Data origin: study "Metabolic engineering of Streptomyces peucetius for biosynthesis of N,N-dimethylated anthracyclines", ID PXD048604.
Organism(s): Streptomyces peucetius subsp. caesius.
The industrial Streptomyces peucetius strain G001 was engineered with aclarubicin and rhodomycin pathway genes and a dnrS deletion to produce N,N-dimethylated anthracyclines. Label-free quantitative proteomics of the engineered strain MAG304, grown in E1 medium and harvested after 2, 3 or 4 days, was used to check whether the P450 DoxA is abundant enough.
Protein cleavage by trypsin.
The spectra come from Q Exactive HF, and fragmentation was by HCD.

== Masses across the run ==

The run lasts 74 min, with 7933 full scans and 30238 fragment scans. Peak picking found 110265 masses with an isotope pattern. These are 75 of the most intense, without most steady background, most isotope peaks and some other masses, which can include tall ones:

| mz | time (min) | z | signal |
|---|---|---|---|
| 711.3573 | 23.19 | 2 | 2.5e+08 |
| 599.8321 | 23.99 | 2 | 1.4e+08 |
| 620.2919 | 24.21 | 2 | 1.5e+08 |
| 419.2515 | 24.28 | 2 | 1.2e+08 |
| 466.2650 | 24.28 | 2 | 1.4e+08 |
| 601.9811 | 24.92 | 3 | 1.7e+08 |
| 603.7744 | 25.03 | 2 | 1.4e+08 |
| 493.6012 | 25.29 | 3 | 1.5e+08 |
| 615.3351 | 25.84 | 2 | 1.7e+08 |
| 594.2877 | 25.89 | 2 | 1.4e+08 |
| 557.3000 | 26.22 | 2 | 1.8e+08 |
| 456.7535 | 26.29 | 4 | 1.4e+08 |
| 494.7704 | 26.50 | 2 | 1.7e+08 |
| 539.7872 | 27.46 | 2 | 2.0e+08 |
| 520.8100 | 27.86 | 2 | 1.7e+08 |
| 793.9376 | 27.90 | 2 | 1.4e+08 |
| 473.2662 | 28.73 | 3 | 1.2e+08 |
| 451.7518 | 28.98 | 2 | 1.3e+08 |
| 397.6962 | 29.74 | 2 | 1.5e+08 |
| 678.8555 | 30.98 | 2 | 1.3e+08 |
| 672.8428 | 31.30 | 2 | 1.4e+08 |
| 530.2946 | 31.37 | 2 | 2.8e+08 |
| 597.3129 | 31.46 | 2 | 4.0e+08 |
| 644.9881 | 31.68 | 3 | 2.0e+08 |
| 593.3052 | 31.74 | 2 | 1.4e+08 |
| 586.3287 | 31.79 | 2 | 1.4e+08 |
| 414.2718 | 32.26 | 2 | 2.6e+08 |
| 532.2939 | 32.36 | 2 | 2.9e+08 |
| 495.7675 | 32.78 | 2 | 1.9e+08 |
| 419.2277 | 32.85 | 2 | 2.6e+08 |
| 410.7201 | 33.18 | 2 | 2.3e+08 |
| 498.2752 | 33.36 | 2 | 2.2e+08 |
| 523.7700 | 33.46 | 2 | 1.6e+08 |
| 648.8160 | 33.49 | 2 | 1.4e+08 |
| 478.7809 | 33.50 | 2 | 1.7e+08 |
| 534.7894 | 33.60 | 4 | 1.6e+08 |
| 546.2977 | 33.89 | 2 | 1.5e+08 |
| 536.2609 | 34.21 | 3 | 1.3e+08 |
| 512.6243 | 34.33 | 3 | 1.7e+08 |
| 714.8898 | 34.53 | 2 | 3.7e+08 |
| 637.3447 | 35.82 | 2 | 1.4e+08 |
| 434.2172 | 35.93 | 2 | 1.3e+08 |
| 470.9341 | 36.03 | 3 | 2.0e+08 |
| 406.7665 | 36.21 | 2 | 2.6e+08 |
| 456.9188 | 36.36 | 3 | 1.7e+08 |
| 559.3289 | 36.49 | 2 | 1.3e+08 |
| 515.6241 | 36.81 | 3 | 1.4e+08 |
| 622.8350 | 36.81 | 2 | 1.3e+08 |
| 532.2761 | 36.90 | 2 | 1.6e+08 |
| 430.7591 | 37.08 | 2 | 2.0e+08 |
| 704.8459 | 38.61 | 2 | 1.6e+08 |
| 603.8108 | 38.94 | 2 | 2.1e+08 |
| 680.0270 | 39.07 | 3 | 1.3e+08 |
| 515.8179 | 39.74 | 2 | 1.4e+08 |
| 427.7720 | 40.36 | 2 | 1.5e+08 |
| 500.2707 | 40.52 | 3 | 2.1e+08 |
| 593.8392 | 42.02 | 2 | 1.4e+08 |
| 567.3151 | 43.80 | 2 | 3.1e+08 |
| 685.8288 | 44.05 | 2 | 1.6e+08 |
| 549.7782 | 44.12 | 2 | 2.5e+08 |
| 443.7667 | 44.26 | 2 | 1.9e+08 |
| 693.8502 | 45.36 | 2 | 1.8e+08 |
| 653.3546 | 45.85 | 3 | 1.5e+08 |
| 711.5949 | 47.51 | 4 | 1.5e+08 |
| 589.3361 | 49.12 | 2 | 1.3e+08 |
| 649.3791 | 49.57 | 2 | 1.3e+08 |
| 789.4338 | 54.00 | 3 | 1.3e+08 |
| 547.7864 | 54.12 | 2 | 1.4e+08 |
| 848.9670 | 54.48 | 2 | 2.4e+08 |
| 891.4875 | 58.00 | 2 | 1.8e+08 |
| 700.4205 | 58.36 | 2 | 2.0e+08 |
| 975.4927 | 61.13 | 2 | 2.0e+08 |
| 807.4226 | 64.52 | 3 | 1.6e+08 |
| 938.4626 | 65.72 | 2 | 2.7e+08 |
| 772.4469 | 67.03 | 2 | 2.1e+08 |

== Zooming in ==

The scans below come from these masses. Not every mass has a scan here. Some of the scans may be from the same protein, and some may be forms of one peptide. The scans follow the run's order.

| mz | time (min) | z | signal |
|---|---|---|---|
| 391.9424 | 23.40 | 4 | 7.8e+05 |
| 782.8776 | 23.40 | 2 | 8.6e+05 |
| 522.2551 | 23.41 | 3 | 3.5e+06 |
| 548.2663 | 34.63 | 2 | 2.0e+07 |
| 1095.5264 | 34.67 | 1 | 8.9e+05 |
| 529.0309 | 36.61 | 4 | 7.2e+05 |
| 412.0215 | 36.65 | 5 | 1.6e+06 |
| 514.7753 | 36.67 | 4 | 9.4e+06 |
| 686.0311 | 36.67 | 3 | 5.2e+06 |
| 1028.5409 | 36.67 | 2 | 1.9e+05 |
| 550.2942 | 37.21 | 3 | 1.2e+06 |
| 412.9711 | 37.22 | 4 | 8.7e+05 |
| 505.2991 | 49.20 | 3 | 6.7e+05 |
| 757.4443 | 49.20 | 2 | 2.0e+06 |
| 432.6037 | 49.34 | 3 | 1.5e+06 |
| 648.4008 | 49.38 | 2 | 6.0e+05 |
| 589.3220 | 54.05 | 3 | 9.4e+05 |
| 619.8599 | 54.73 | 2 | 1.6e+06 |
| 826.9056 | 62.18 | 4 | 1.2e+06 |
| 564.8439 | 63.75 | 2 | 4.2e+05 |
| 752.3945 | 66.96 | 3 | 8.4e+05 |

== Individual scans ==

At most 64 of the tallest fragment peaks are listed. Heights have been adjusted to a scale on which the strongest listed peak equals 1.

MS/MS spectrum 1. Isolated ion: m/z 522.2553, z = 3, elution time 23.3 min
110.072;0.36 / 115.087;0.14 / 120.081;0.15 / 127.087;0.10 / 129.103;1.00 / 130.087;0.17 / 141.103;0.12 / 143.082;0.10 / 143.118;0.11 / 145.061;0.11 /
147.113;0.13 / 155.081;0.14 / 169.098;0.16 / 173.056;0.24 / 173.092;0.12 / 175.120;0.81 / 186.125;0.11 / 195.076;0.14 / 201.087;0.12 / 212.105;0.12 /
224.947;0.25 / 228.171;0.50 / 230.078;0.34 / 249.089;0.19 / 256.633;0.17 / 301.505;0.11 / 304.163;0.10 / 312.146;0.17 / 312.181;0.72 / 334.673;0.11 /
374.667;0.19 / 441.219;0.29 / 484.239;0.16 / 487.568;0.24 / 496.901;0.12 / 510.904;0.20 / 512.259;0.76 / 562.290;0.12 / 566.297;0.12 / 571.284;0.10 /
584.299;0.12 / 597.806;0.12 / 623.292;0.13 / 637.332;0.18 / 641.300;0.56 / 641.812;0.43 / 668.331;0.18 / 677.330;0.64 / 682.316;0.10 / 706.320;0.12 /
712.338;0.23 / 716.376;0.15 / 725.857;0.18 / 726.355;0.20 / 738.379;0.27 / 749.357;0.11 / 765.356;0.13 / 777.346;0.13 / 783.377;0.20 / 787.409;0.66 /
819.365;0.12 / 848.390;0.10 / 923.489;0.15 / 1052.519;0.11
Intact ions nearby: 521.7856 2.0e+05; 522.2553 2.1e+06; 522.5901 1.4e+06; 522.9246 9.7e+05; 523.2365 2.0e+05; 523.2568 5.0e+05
Sequence: NPADRLDAAEAEHR
Estimated confidence: 0.99
Fragment matches: immonium H at 110.072 | internal-AA-CO at 115.087 | internal-PA-CO at 141.103 | internal-AA at 143.082 | internal-PA at 169.098 | internal-AE-CO at 173.092 | y1 at 175.120 | b2-NH3 at 195.076 | internal-AE at 201.087 | b2 at 212.105 | y4 2+ at 256.633 | y5-H2O 2+ at 312.146 | y2 at 312.181 | y3 at 441.219 | y13 3+ at 484.239 | y4 at 512.259 | y10 2+ at 584.299 | y5-H2O at 623.292 | y5 at 641.300 | y11 2+ at 641.812 | y12-H2O 2+ at 668.331 | y12 2+ at 677.330 | y6 at 712.338 | y13 2+ at 725.857 | y13 2+ 13C at 726.355 | b7-NH3 at 765.356 | y7 at 783.377

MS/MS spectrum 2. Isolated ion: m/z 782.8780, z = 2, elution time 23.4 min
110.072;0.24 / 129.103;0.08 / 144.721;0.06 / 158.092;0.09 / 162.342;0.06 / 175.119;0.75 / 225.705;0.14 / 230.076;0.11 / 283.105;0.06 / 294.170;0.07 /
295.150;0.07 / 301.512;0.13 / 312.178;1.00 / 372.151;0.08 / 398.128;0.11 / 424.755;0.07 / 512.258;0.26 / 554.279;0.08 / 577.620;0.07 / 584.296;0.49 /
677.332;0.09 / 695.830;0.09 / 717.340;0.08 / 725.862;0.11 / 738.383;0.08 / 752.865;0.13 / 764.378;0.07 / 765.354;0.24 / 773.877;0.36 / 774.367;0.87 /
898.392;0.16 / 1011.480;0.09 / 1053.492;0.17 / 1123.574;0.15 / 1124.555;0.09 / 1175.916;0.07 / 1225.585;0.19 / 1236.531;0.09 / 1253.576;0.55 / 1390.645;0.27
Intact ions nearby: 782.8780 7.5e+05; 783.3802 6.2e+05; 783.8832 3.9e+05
The same neutral mass as scan 1, at another charge and at about the same time. The peaks in common include that scan's y1, y2, y4, y10 2+, y12 2+ and y13 2+.
Sequence: NPADRLDAAEAEHR
Estimated confidence: 0.99
Fragment matches: immonium H at 110.072 | y1-NH3 at 158.092 | y1 at 175.119 | y2-H2O at 294.170 | y2-NH3 at 295.150 | y2 at 312.178 | y4 at 512.258 | b5 at 554.279 | y10 2+ at 584.296 | y12 2+ at 677.332 | b13 2+ at 695.830 | y13-NH3 2+ at 717.340 | y13 2+ at 725.862 | b7-H2O at 764.378 | b7-NH3 at 765.354 | precursor-H2O 2+ at 773.877 | precursor-NH3 2+ at 774.367 | y8 at 898.392 | y9 at 1011.480 | b10 at 1053.492 | b11 at 1124.555 | a12 at 1225.585 | b12-NH3 at 1236.531 | b12 at 1253.576 | b13 at 1390.645

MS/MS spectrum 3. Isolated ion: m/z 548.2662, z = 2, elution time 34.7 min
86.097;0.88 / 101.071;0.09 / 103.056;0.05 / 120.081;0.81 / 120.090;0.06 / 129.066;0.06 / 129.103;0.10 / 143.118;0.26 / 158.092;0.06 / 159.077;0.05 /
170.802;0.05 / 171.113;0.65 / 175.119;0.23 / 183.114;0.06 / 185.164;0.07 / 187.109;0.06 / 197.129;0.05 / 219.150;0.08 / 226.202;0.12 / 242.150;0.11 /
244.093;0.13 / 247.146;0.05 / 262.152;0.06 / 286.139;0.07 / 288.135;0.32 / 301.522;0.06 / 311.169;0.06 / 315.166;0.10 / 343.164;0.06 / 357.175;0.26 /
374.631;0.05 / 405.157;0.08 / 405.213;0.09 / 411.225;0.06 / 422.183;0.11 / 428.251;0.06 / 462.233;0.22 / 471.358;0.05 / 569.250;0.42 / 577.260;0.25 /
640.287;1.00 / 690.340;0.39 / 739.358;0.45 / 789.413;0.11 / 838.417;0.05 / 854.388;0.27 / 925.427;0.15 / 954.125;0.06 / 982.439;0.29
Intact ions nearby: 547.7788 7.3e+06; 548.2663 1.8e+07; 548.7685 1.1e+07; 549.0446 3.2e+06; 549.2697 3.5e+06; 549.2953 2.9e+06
Sequence: LGADVAFC[Carbamidomethyl]SR
Estimated confidence: 0.99
Fragment matches: immonium L/I at 86.097 | internal-GA-CO at 101.071 | immonium F at 120.081 | internal-GA at 129.066 | a2 at 143.118 | y1-NH3 at 158.092 | b2 at 171.113 | y1 at 175.119 | b3 at 242.150 | internal-GAD at 244.093 | y2 at 262.152 | internal-ADV at 286.139 | internal-GADV at 343.164 | b4 at 357.175 | y3-NH3 at 405.157 | y3 at 422.183 | y4 at 569.250 | y5 at 640.287 | y6 at 739.358 | y7 at 854.388 | y8 at 925.427 | y9 at 982.439

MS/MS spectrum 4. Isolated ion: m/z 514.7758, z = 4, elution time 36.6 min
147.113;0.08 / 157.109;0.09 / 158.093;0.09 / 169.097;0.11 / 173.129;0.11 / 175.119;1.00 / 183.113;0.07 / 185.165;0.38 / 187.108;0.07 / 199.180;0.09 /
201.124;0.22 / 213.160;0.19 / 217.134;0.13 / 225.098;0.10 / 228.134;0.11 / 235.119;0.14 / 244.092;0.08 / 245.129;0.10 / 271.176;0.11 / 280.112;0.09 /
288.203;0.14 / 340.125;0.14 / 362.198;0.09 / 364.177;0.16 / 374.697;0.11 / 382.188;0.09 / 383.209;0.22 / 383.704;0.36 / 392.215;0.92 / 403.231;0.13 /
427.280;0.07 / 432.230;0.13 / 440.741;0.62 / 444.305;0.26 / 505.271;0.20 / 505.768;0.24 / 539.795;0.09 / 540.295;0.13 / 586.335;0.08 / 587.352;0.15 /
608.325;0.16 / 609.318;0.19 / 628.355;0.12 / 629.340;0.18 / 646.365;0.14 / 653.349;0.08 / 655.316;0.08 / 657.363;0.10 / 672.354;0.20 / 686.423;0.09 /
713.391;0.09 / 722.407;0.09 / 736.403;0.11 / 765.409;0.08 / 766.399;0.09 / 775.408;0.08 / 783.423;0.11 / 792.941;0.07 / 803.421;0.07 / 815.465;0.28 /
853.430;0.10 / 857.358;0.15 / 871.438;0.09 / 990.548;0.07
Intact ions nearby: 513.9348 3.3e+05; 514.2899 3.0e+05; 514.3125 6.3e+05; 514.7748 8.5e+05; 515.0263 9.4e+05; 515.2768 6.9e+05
Sequence: VNEELKQHFRPEFLNR
Estimated confidence: 0.85
Fragment matches: y1-H2O at 157.109 | y1-NH3 at 158.093 | y1 at 175.119 | y8 2+ at 539.795 | y9 2+ at 608.325 | y10 2+ at 672.354 | b6 at 713.391 | y11 2+ at 736.403 | y6 at 775.408 | y12 2+ at 792.941

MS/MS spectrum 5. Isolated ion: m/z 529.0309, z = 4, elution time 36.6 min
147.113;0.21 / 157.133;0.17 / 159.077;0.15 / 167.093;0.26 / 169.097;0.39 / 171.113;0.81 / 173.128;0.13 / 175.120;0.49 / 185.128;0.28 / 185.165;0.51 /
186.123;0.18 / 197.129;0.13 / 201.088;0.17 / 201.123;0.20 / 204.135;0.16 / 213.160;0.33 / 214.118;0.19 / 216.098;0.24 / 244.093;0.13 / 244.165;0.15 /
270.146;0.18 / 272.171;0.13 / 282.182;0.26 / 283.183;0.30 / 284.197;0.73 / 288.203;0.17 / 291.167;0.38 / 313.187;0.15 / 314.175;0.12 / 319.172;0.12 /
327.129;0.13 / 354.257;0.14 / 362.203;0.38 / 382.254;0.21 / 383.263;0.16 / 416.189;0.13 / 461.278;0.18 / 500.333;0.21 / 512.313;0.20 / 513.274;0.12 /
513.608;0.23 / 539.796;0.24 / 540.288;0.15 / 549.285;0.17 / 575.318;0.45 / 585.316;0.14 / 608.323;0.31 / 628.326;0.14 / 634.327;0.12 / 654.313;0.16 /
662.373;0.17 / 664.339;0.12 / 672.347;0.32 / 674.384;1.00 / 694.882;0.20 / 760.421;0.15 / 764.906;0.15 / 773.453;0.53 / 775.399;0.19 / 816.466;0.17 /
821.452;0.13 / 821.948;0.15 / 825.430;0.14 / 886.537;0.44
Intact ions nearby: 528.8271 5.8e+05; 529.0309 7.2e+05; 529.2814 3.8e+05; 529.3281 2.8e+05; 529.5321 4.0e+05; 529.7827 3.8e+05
Sequence: VNEELK[Carbamidomethyl]QHFRPEFLNR
Estimated confidence: 0.40
Fragment matches: y1 at 175.120 | a2 at 186.123 | b2 at 214.118 | y8 2+ at 539.796 | y9 2+ at 608.323 | y10 2+ at 672.347 | y11 2+ at 764.906 | y6 at 775.399 | y12 2+ at 821.452 | y12 2+ 13C at 821.948

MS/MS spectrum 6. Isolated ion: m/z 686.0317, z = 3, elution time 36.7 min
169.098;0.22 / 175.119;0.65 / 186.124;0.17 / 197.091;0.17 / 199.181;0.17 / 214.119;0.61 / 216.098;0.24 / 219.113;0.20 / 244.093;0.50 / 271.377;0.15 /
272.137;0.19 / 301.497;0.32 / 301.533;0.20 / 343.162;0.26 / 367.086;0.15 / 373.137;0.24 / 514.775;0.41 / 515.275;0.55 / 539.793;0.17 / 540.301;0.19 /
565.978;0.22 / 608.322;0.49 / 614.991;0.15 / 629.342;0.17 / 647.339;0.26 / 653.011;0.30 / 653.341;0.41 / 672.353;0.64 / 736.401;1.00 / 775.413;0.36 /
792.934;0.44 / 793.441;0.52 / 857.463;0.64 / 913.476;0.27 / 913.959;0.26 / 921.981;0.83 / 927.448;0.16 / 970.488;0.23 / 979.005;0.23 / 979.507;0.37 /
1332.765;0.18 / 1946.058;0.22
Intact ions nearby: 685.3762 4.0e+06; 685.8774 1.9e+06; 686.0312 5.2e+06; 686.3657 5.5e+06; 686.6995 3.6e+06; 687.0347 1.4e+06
The same neutral mass as scan 4, at another charge and at about the same time. Recurring here: scan 4's y1, y6, y8 2+, y9 2+, y10 2+, y11 2+ and y12 2+.
Sequence: VNEELKQHFRPEFLNR
Estimated confidence: 0.99
Fragment matches: y1 at 175.119 | a2 at 186.124 | b2-NH3 at 197.091 | b2 at 214.119 | internal-NE-CO at 216.098 | internal-NE at 244.093 | y2-NH3 at 272.137 | b3 at 343.162 | internal-NEE at 373.137 | y8 2+ at 539.793 | y9 2+ at 608.322 | y14 3+ at 614.991 | y15 3+ at 653.011 | y15 3+ 13C at 653.341 | y10 2+ at 672.353 | y11 2+ at 736.401 | y6 at 775.413 | y12 2+ at 792.934 | y12 2+ 13C at 793.441 | y13 2+ at 857.463 | y14-NH3 2+ at 913.476 | y14 2+ at 921.981 | y15-NH3 2+ at 970.488 | y15 2+ at 979.005 | y15 2+ 13C at 979.507

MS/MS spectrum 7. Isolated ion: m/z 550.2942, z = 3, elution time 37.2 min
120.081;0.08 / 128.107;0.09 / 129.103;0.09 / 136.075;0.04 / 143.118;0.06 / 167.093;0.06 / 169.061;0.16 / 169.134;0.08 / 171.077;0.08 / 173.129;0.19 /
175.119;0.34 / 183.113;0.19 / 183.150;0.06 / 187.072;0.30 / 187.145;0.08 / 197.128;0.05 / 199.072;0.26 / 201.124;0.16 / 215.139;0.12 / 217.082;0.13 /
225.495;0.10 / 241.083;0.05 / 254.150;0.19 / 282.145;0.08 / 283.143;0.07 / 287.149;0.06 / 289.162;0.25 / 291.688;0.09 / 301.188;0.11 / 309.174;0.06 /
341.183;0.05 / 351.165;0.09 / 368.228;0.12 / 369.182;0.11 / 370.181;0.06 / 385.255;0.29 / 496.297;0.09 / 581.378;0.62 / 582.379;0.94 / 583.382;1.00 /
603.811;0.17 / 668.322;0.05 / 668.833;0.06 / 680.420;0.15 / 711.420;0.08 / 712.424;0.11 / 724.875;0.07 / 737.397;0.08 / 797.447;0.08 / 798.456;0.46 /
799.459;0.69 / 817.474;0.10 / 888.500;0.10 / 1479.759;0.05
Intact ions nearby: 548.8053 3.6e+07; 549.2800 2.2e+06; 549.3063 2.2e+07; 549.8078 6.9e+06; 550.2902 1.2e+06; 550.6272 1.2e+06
Sequence: VTLESAC[Carbamidomethyl]AHALHLAR
Estimated confidence: 0.99
Fragment matches: a2 at 173.129 | y1 at 175.119 | b2-H2O at 183.113 | b2 at 201.124 | y4 at 496.297 | y11 2+ at 603.811 | y12 2+ at 668.322 | y6 at 680.420 | y13 2+ at 724.875 | y7 at 817.474 | y8 at 888.500

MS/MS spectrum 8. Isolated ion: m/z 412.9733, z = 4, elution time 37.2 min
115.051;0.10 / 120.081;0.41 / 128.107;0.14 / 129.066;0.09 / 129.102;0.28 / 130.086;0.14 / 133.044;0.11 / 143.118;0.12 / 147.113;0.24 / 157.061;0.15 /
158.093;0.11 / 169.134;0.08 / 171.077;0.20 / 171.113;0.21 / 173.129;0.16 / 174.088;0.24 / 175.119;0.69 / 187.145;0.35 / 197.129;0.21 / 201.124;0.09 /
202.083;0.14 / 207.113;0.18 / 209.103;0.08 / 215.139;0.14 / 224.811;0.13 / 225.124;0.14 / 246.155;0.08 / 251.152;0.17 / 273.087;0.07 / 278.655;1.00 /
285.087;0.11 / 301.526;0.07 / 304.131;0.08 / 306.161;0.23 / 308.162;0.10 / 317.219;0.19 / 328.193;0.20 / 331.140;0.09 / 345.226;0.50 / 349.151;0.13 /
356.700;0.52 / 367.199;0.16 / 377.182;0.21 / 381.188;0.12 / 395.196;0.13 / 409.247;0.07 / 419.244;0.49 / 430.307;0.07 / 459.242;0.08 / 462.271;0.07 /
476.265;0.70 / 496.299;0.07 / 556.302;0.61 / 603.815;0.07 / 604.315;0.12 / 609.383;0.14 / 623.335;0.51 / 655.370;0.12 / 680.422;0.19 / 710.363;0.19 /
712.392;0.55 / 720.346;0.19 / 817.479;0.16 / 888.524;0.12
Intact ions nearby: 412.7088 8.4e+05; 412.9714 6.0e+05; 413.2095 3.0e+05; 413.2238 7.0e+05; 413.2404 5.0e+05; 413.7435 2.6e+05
Same neutral mass as scan 7, in a different charge state and at about the same time. The peaks in common include scan 7's b2, y1, y4, y6, y7 and y11 2+.
Sequence: VTLESAC[Carbamidomethyl]AHALHLAR
Estimated confidence: 0.90
Fragment matches: immonium C(cam) at 133.044 | y1-NH3 at 158.093 | a2 at 173.129 | y1 at 175.119 | b2 at 201.124 | y2 at 246.155 | y7 2+ at 409.247 | y4 at 496.299 | y11 2+ at 603.815 | y5 at 609.383 | y6 at 680.422 | y7 at 817.479 | y8 at 888.524

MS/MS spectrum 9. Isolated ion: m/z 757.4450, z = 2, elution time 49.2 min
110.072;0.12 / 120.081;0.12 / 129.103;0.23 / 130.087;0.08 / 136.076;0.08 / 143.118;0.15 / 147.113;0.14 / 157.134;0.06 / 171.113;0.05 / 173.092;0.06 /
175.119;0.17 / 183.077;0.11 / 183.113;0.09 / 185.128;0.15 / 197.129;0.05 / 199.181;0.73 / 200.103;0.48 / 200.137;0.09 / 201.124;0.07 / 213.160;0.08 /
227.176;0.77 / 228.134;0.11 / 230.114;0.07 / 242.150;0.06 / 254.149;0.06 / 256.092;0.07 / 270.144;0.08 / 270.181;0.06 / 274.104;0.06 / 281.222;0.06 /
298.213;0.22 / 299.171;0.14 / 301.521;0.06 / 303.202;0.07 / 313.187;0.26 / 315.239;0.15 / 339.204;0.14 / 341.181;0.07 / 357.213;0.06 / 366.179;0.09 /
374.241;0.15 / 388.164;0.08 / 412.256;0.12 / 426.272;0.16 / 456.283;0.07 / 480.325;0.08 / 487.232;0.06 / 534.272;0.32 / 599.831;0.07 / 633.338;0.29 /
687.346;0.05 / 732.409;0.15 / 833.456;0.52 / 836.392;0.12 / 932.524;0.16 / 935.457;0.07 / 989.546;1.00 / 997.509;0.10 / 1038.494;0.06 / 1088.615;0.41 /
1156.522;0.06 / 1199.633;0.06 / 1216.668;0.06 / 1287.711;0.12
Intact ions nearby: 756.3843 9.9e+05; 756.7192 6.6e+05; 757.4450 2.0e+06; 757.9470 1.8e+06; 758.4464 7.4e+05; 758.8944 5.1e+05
Sequence: LLAQVGVTVVC[Carbamidomethyl]AGVK
Estimated confidence: 0.99
Fragment matches: y1-H2O at 129.103 | y1-NH3 at 130.087 | y1 at 147.113 | internal-LA-CO at 157.134 | internal-VT-H2O at 183.113 | internal-LA at 185.128 | a2 at 199.181 | internal-AQ at 200.103 | internal-QV-CO at 200.137 | internal-VT at 201.124 | b2 at 227.176 | internal-QV at 228.134 | b3 at 298.213 | internal-AQV at 299.171 | y3 at 303.202 | internal-LAQ at 313.187 | y4-NH3 at 357.213 | y4 at 374.241 | internal-VC[Carbamidomethyl]AG at 388.164 | internal-LAQV at 412.256 | b4 at 426.272 | y5 at 534.272 | y12-H2O 2+ at 599.831 | y6 at 633.338 | y7 at 732.409 | y8 at 833.456 | y9 at 932.524 | y10 at 989.546 | y11 at 1088.615 | y12 at 1216.668 | y13 at 1287.711

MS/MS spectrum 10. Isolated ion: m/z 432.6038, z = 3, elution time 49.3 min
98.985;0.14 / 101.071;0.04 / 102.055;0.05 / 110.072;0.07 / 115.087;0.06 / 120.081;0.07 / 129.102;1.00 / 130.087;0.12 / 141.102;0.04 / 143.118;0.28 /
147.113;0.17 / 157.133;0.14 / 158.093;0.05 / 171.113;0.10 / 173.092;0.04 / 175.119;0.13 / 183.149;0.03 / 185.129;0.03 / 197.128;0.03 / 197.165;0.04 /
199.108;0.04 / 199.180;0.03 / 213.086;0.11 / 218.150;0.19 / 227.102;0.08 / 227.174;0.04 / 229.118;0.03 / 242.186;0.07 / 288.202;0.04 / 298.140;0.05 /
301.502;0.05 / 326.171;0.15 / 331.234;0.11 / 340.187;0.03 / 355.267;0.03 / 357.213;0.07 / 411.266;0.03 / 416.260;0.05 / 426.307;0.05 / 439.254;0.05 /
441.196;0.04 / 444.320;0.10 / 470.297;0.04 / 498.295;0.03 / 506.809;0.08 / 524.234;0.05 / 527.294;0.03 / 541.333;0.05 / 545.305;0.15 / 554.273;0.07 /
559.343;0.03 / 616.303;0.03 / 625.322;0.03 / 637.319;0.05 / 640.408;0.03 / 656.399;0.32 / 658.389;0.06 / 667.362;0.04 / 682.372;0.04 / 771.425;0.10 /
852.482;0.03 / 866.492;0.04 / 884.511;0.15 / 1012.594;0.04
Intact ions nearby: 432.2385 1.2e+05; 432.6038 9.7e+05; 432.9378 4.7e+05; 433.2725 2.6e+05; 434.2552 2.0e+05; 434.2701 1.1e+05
Sequence: VALKLDPDLLAK
Estimated confidence: 0.99
From: Lipid II isoglutaminyl synthase (glutamine-hydrolyzing) subunit MurT (murT, A0ABY6I485)
Fragment matches: y1-H2O at 129.102 | y1-NH3 at 130.087 | a2 at 143.118 | y1 at 147.113 | b2 at 171.113 | y2 at 218.150 | internal-LDP at 326.171 | y3 at 331.234 | internal-KLD at 357.213 | y4-H2O at 426.307 | internal-PDLL at 439.254 | internal-LDPD at 441.196 | y4 at 444.320 | internal-LKLD at 470.297 | y9-NH3 2+ at 498.295 | y9 2+ at 506.809 | y5-H2O at 541.333 | y5 at 559.343 | b6 at 640.408 | y6 at 656.399 | y7 at 771.425 | b8 at 852.482 | y8-H2O at 866.492 | y8 at 884.511 | y9 at 1012.594

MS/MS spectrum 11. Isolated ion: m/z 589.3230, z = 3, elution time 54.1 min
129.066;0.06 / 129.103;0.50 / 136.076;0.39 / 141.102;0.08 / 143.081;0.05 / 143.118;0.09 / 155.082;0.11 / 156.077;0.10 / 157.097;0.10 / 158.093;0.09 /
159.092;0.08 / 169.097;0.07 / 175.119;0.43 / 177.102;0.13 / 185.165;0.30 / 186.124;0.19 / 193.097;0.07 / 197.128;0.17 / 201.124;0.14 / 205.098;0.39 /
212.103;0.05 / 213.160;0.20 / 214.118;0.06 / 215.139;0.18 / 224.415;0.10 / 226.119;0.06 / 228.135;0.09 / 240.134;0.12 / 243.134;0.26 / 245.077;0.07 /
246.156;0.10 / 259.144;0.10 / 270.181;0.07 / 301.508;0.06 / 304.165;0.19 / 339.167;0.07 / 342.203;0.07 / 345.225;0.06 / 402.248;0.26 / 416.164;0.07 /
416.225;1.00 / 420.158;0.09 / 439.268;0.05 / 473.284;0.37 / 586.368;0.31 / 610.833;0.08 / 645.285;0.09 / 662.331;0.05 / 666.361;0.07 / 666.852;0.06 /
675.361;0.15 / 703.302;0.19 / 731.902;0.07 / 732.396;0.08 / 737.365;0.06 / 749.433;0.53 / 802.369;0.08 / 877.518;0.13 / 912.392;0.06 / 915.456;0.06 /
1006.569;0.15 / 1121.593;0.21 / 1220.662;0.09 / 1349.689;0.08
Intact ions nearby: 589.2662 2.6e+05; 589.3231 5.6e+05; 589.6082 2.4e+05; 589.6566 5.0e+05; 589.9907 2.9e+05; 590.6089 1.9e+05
Sequence: FGVIEVDEKYLAGVAR
Estimated confidence: 0.99
From: Lipid II isoglutaminyl synthase (glutamine-hydrolyzing) subunit MurT (murT, A0ABY6I485)
Fragment matches: internal-AG at 129.066 | internal-GV-CO at 129.103 | immonium Y at 136.076 | internal-GV at 157.097 | y1-NH3 at 158.093 | y1 at 175.119 | a2 at 177.102 | internal-VI-CO at 185.165 | b2 at 205.098 | internal-VI at 213.160 | internal-IE-CO at 215.139 | internal-AGV at 228.135 | internal-IE at 243.134 | internal-DE at 245.077 | y2 at 246.156 | internal-GVI at 270.181 | b3 at 304.165 | internal-VIE at 342.203 | y3 at 345.225 | y4 at 402.248 | y8 2+ at 439.268 | y5 at 473.284 | y6 at 586.368 | y11 2+ at 610.833 | y12-H2O 2+ at 666.361 | y12-NH3 2+ at 666.852 | y12 2+ at 675.361 | y13 2+ at 731.902 | y7-NH3 at 732.396 | y7 at 749.433 | y8 at 877.518 | y9 at 1006.569 | y10 at 1121.593 | y11 at 1220.662 | y12 at 1349.689

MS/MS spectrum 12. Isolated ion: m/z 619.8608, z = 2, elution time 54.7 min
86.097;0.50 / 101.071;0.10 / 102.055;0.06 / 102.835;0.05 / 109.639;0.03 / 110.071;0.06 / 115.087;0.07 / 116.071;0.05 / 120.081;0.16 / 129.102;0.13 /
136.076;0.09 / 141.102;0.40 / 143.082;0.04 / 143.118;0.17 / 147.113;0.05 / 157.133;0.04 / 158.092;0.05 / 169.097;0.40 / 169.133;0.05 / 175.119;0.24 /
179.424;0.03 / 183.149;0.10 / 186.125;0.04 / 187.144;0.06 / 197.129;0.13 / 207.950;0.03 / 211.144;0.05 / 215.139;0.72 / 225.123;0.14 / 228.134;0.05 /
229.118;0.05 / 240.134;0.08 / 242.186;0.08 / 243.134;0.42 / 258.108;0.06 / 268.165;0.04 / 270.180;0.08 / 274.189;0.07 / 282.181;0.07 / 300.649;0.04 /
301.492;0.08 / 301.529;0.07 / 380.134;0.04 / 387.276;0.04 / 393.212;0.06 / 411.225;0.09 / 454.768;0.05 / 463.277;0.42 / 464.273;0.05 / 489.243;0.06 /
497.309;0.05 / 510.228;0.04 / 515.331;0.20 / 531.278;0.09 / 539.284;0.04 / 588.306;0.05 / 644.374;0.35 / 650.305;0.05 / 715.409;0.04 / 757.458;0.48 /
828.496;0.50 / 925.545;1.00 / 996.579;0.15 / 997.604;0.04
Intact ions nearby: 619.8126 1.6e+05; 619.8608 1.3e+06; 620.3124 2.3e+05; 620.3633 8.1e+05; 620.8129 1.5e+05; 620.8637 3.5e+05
Sequence: ELAPALEQLVR
Estimated confidence: 0.99
Fragment matches: immonium L/I at 86.097 | immonium Q at 101.071 | a1 at 102.055 | internal-AP-CO at 141.102 | y1-NH3 at 158.092 | internal-AP at 169.097 | y1 at 175.119 | a2 at 215.139 | b2-H2O at 225.123 | internal-APA at 240.134 | b2 at 243.134 | internal-EQ at 258.108 | y2 at 274.189 | internal-LAP at 282.181 | y3 at 387.276 | b4-H2O at 393.212 | b4 at 411.225 | y8-NH3 2+ at 454.768 | y8 2+ at 463.277 | y4 at 515.331 | internal-PALEQ at 539.284 | y5 at 644.374 | y6 at 757.458 | y7 at 828.496 | y8 at 925.545 | y9 at 996.579

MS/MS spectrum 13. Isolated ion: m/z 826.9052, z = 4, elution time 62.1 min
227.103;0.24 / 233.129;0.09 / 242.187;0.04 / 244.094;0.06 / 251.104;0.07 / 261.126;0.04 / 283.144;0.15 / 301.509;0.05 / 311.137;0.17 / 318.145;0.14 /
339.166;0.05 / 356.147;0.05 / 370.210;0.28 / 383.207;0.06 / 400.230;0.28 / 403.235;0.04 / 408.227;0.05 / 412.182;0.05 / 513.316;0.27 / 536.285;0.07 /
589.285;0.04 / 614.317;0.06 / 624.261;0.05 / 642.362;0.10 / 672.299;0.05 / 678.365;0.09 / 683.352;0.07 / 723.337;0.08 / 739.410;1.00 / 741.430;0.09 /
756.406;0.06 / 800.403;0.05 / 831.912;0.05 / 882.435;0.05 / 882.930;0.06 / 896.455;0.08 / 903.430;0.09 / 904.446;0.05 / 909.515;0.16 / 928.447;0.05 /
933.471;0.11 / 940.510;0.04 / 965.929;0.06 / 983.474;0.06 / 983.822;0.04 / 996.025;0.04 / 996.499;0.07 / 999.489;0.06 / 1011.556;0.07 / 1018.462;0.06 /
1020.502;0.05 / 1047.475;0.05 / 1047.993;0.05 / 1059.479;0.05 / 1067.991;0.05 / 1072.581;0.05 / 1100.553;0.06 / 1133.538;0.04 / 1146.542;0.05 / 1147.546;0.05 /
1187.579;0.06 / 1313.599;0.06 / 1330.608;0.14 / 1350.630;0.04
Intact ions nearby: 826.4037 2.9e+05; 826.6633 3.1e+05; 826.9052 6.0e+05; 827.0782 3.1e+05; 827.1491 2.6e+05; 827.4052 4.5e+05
Sequence: LKDAADWQAFYGSEHAGTWPYGLPELPGAR via the M+1 peak
Estimated confidence: 0.90
Fragment matches: internal-PE at 227.103 | internal-PY-CO at 233.129 | b2 at 242.187 | internal-PY at 261.126 | internal-FY-CO at 283.144 | internal-FY at 311.137 | internal-PYG at 318.145 | y7 2+ at 370.210 | y4-NH3 at 383.207 | y4 at 400.230 | y5 at 513.316 | b6 at 614.317 | y6 at 642.362 | y12 2+ at 678.365 | y7 at 739.410 | b7 at 800.403 | y9 at 909.515 | b8 at 928.447 | b18-H2O 2+ at 965.929 | b9 at 999.489 | b19-NH3 2+ at 1059.479 | b19 2+ at 1067.991 | y10 at 1072.581

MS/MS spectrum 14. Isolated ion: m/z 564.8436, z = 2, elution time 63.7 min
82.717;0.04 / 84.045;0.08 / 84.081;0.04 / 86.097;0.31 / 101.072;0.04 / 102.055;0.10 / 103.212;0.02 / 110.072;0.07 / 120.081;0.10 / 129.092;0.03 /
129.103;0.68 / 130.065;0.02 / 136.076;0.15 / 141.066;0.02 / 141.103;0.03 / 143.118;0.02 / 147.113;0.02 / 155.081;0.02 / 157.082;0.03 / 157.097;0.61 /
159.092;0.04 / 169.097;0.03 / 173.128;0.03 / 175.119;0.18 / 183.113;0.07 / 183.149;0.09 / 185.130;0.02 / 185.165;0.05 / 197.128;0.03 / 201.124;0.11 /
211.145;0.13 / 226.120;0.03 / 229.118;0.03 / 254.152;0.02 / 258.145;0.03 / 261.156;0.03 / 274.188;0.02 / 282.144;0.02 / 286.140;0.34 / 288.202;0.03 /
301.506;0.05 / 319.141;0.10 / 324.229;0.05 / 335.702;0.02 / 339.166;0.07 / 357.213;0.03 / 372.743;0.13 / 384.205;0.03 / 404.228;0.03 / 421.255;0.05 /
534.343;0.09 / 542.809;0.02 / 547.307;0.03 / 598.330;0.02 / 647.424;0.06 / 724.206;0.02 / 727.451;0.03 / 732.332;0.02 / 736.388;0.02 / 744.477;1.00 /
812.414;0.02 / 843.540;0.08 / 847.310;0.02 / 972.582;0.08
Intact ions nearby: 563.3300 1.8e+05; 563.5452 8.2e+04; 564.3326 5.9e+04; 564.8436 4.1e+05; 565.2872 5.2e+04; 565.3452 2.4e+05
Sequence: GVEVPLLFVR
Estimated confidence: 0.99
Fragment matches: immonium E-H2O at 84.045 | immonium L/I at 86.097 | immonium E at 102.055 | immonium F at 120.081 | a2 at 129.103 | b2 at 157.097 | y1 at 175.119 | internal-PL-CO at 183.149 | internal-VP at 197.128 | internal-VE-CO at 201.124 | internal-PL at 211.145 | internal-VE at 229.118 | a3 at 258.145 | y2 at 274.188 | b3 at 286.140 | internal-PLL at 324.229 | y6 2+ at 372.743 | y3-NH3 at 404.228 | y3 at 421.255 | y4 at 534.343 | y5 at 647.424 | y6-NH3 at 727.451 | y6 at 744.477 | y7 at 843.540 | y8 at 972.582

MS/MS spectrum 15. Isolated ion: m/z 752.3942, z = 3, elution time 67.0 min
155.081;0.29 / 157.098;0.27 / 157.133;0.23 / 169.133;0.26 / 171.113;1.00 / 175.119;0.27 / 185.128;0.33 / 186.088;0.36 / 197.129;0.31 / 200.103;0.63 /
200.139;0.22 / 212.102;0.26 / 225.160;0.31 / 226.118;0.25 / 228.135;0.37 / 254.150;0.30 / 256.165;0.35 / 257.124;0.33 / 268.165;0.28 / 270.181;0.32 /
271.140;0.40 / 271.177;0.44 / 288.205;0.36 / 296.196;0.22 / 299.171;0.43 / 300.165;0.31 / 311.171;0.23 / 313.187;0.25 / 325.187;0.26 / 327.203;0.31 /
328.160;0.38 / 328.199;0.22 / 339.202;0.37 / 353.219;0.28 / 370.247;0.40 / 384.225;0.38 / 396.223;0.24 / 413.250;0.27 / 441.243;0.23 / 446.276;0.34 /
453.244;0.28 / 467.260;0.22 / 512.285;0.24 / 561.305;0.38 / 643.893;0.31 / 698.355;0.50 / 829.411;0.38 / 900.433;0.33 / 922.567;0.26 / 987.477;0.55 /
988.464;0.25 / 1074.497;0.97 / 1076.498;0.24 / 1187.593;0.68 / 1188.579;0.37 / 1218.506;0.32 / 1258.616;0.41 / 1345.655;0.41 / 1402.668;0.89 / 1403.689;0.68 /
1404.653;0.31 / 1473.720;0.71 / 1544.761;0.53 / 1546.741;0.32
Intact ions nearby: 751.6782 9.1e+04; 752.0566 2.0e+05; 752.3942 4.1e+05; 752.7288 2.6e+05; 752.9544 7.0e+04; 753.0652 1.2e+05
Sequence: GLVGAGAALAAGSALSSAMHDWLK via the M+1 peak
Estimated confidence: 0.99
From: Regulatory protein (OGH68_01495, A0ABY6I2P2)
Fragment matches: b2 at 171.113 | internal-GAG at 186.088 | internal-AGA at 200.103 | internal-VGA at 228.135 | internal-AAL at 256.165 | internal-GAGA at 257.124 | b3 at 270.181 | internal-AGAA at 271.140 | internal-GAAL at 313.187 | b4 at 327.203 | y3 at 446.276 | y4 at 561.305 | y5 at 698.355 | y6 at 829.411 | y7 at 900.433 | y8 at 987.477 | y9 at 1074.497 | y10 at 1187.593 | y11 at 1258.616 | y12 at 1345.655 | y13 at 1402.668 | y14 at 1473.720 | y15 at 1544.761

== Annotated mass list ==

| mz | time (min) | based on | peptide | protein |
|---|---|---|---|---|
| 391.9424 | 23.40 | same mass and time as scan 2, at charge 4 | NPADRLDAAEAEHR | - |
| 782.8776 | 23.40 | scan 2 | NPADRLDAAEAEHR | - |
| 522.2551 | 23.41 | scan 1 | NPADRLDAAEAEHR | - |
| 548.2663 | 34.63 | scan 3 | LGADVAFC[Carbamidomethyl]SR | - |
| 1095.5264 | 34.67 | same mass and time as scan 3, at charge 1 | LGADVAFC[Carbamidomethyl]SR | - |
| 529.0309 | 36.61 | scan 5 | VNEELK[Carbamidomethyl]QHFRPEFLNR (only a guess) | - |
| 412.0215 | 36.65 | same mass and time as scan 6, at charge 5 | VNEELKQHFRPEFLNR | - |
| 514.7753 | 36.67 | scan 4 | VNEELKQHFRPEFLNR | - |
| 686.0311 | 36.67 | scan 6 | VNEELKQHFRPEFLNR | - |
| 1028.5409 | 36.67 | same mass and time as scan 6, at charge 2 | VNEELKQHFRPEFLNR | - |
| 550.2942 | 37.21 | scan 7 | VTLESAC[Carbamidomethyl]AHALHLAR | - |
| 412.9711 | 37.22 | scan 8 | VTLESAC[Carbamidomethyl]AHALHLAR | - |
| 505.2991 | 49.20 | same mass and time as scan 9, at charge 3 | LLAQVGVTVVC[Carbamidomethyl]AGVK | - |
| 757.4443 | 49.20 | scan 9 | LLAQVGVTVVC[Carbamidomethyl]AGVK | - |
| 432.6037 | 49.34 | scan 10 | VALKLDPDLLAK | murT |
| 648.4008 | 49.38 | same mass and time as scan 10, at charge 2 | VALKLDPDLLAK | murT |
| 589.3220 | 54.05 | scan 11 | FGVIEVDEKYLAGVAR | murT |
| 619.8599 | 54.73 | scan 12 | ELAPALEQLVR | - |
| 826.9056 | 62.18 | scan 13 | LKDAADWQAFYGSEHAGTWPYGLPELPGAR via the M+1 peak | - |
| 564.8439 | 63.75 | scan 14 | GVEVPLLFVR | - |
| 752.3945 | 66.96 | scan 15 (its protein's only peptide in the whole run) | GLVGAGAALAAGSALSSAMHDWLK via the M+1 peak | Regulatory protein (A0ABY6I2P2) (rests on one peptide) |

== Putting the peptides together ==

- Scans 10 and 11: 2 peptides of Lipid II isoglutaminyl synthase (glutamine-hydrolyzing) subunit MurT (murT, A0ABY6I485). These scans cover residues 41-52 and 110-125 of its 412 residues.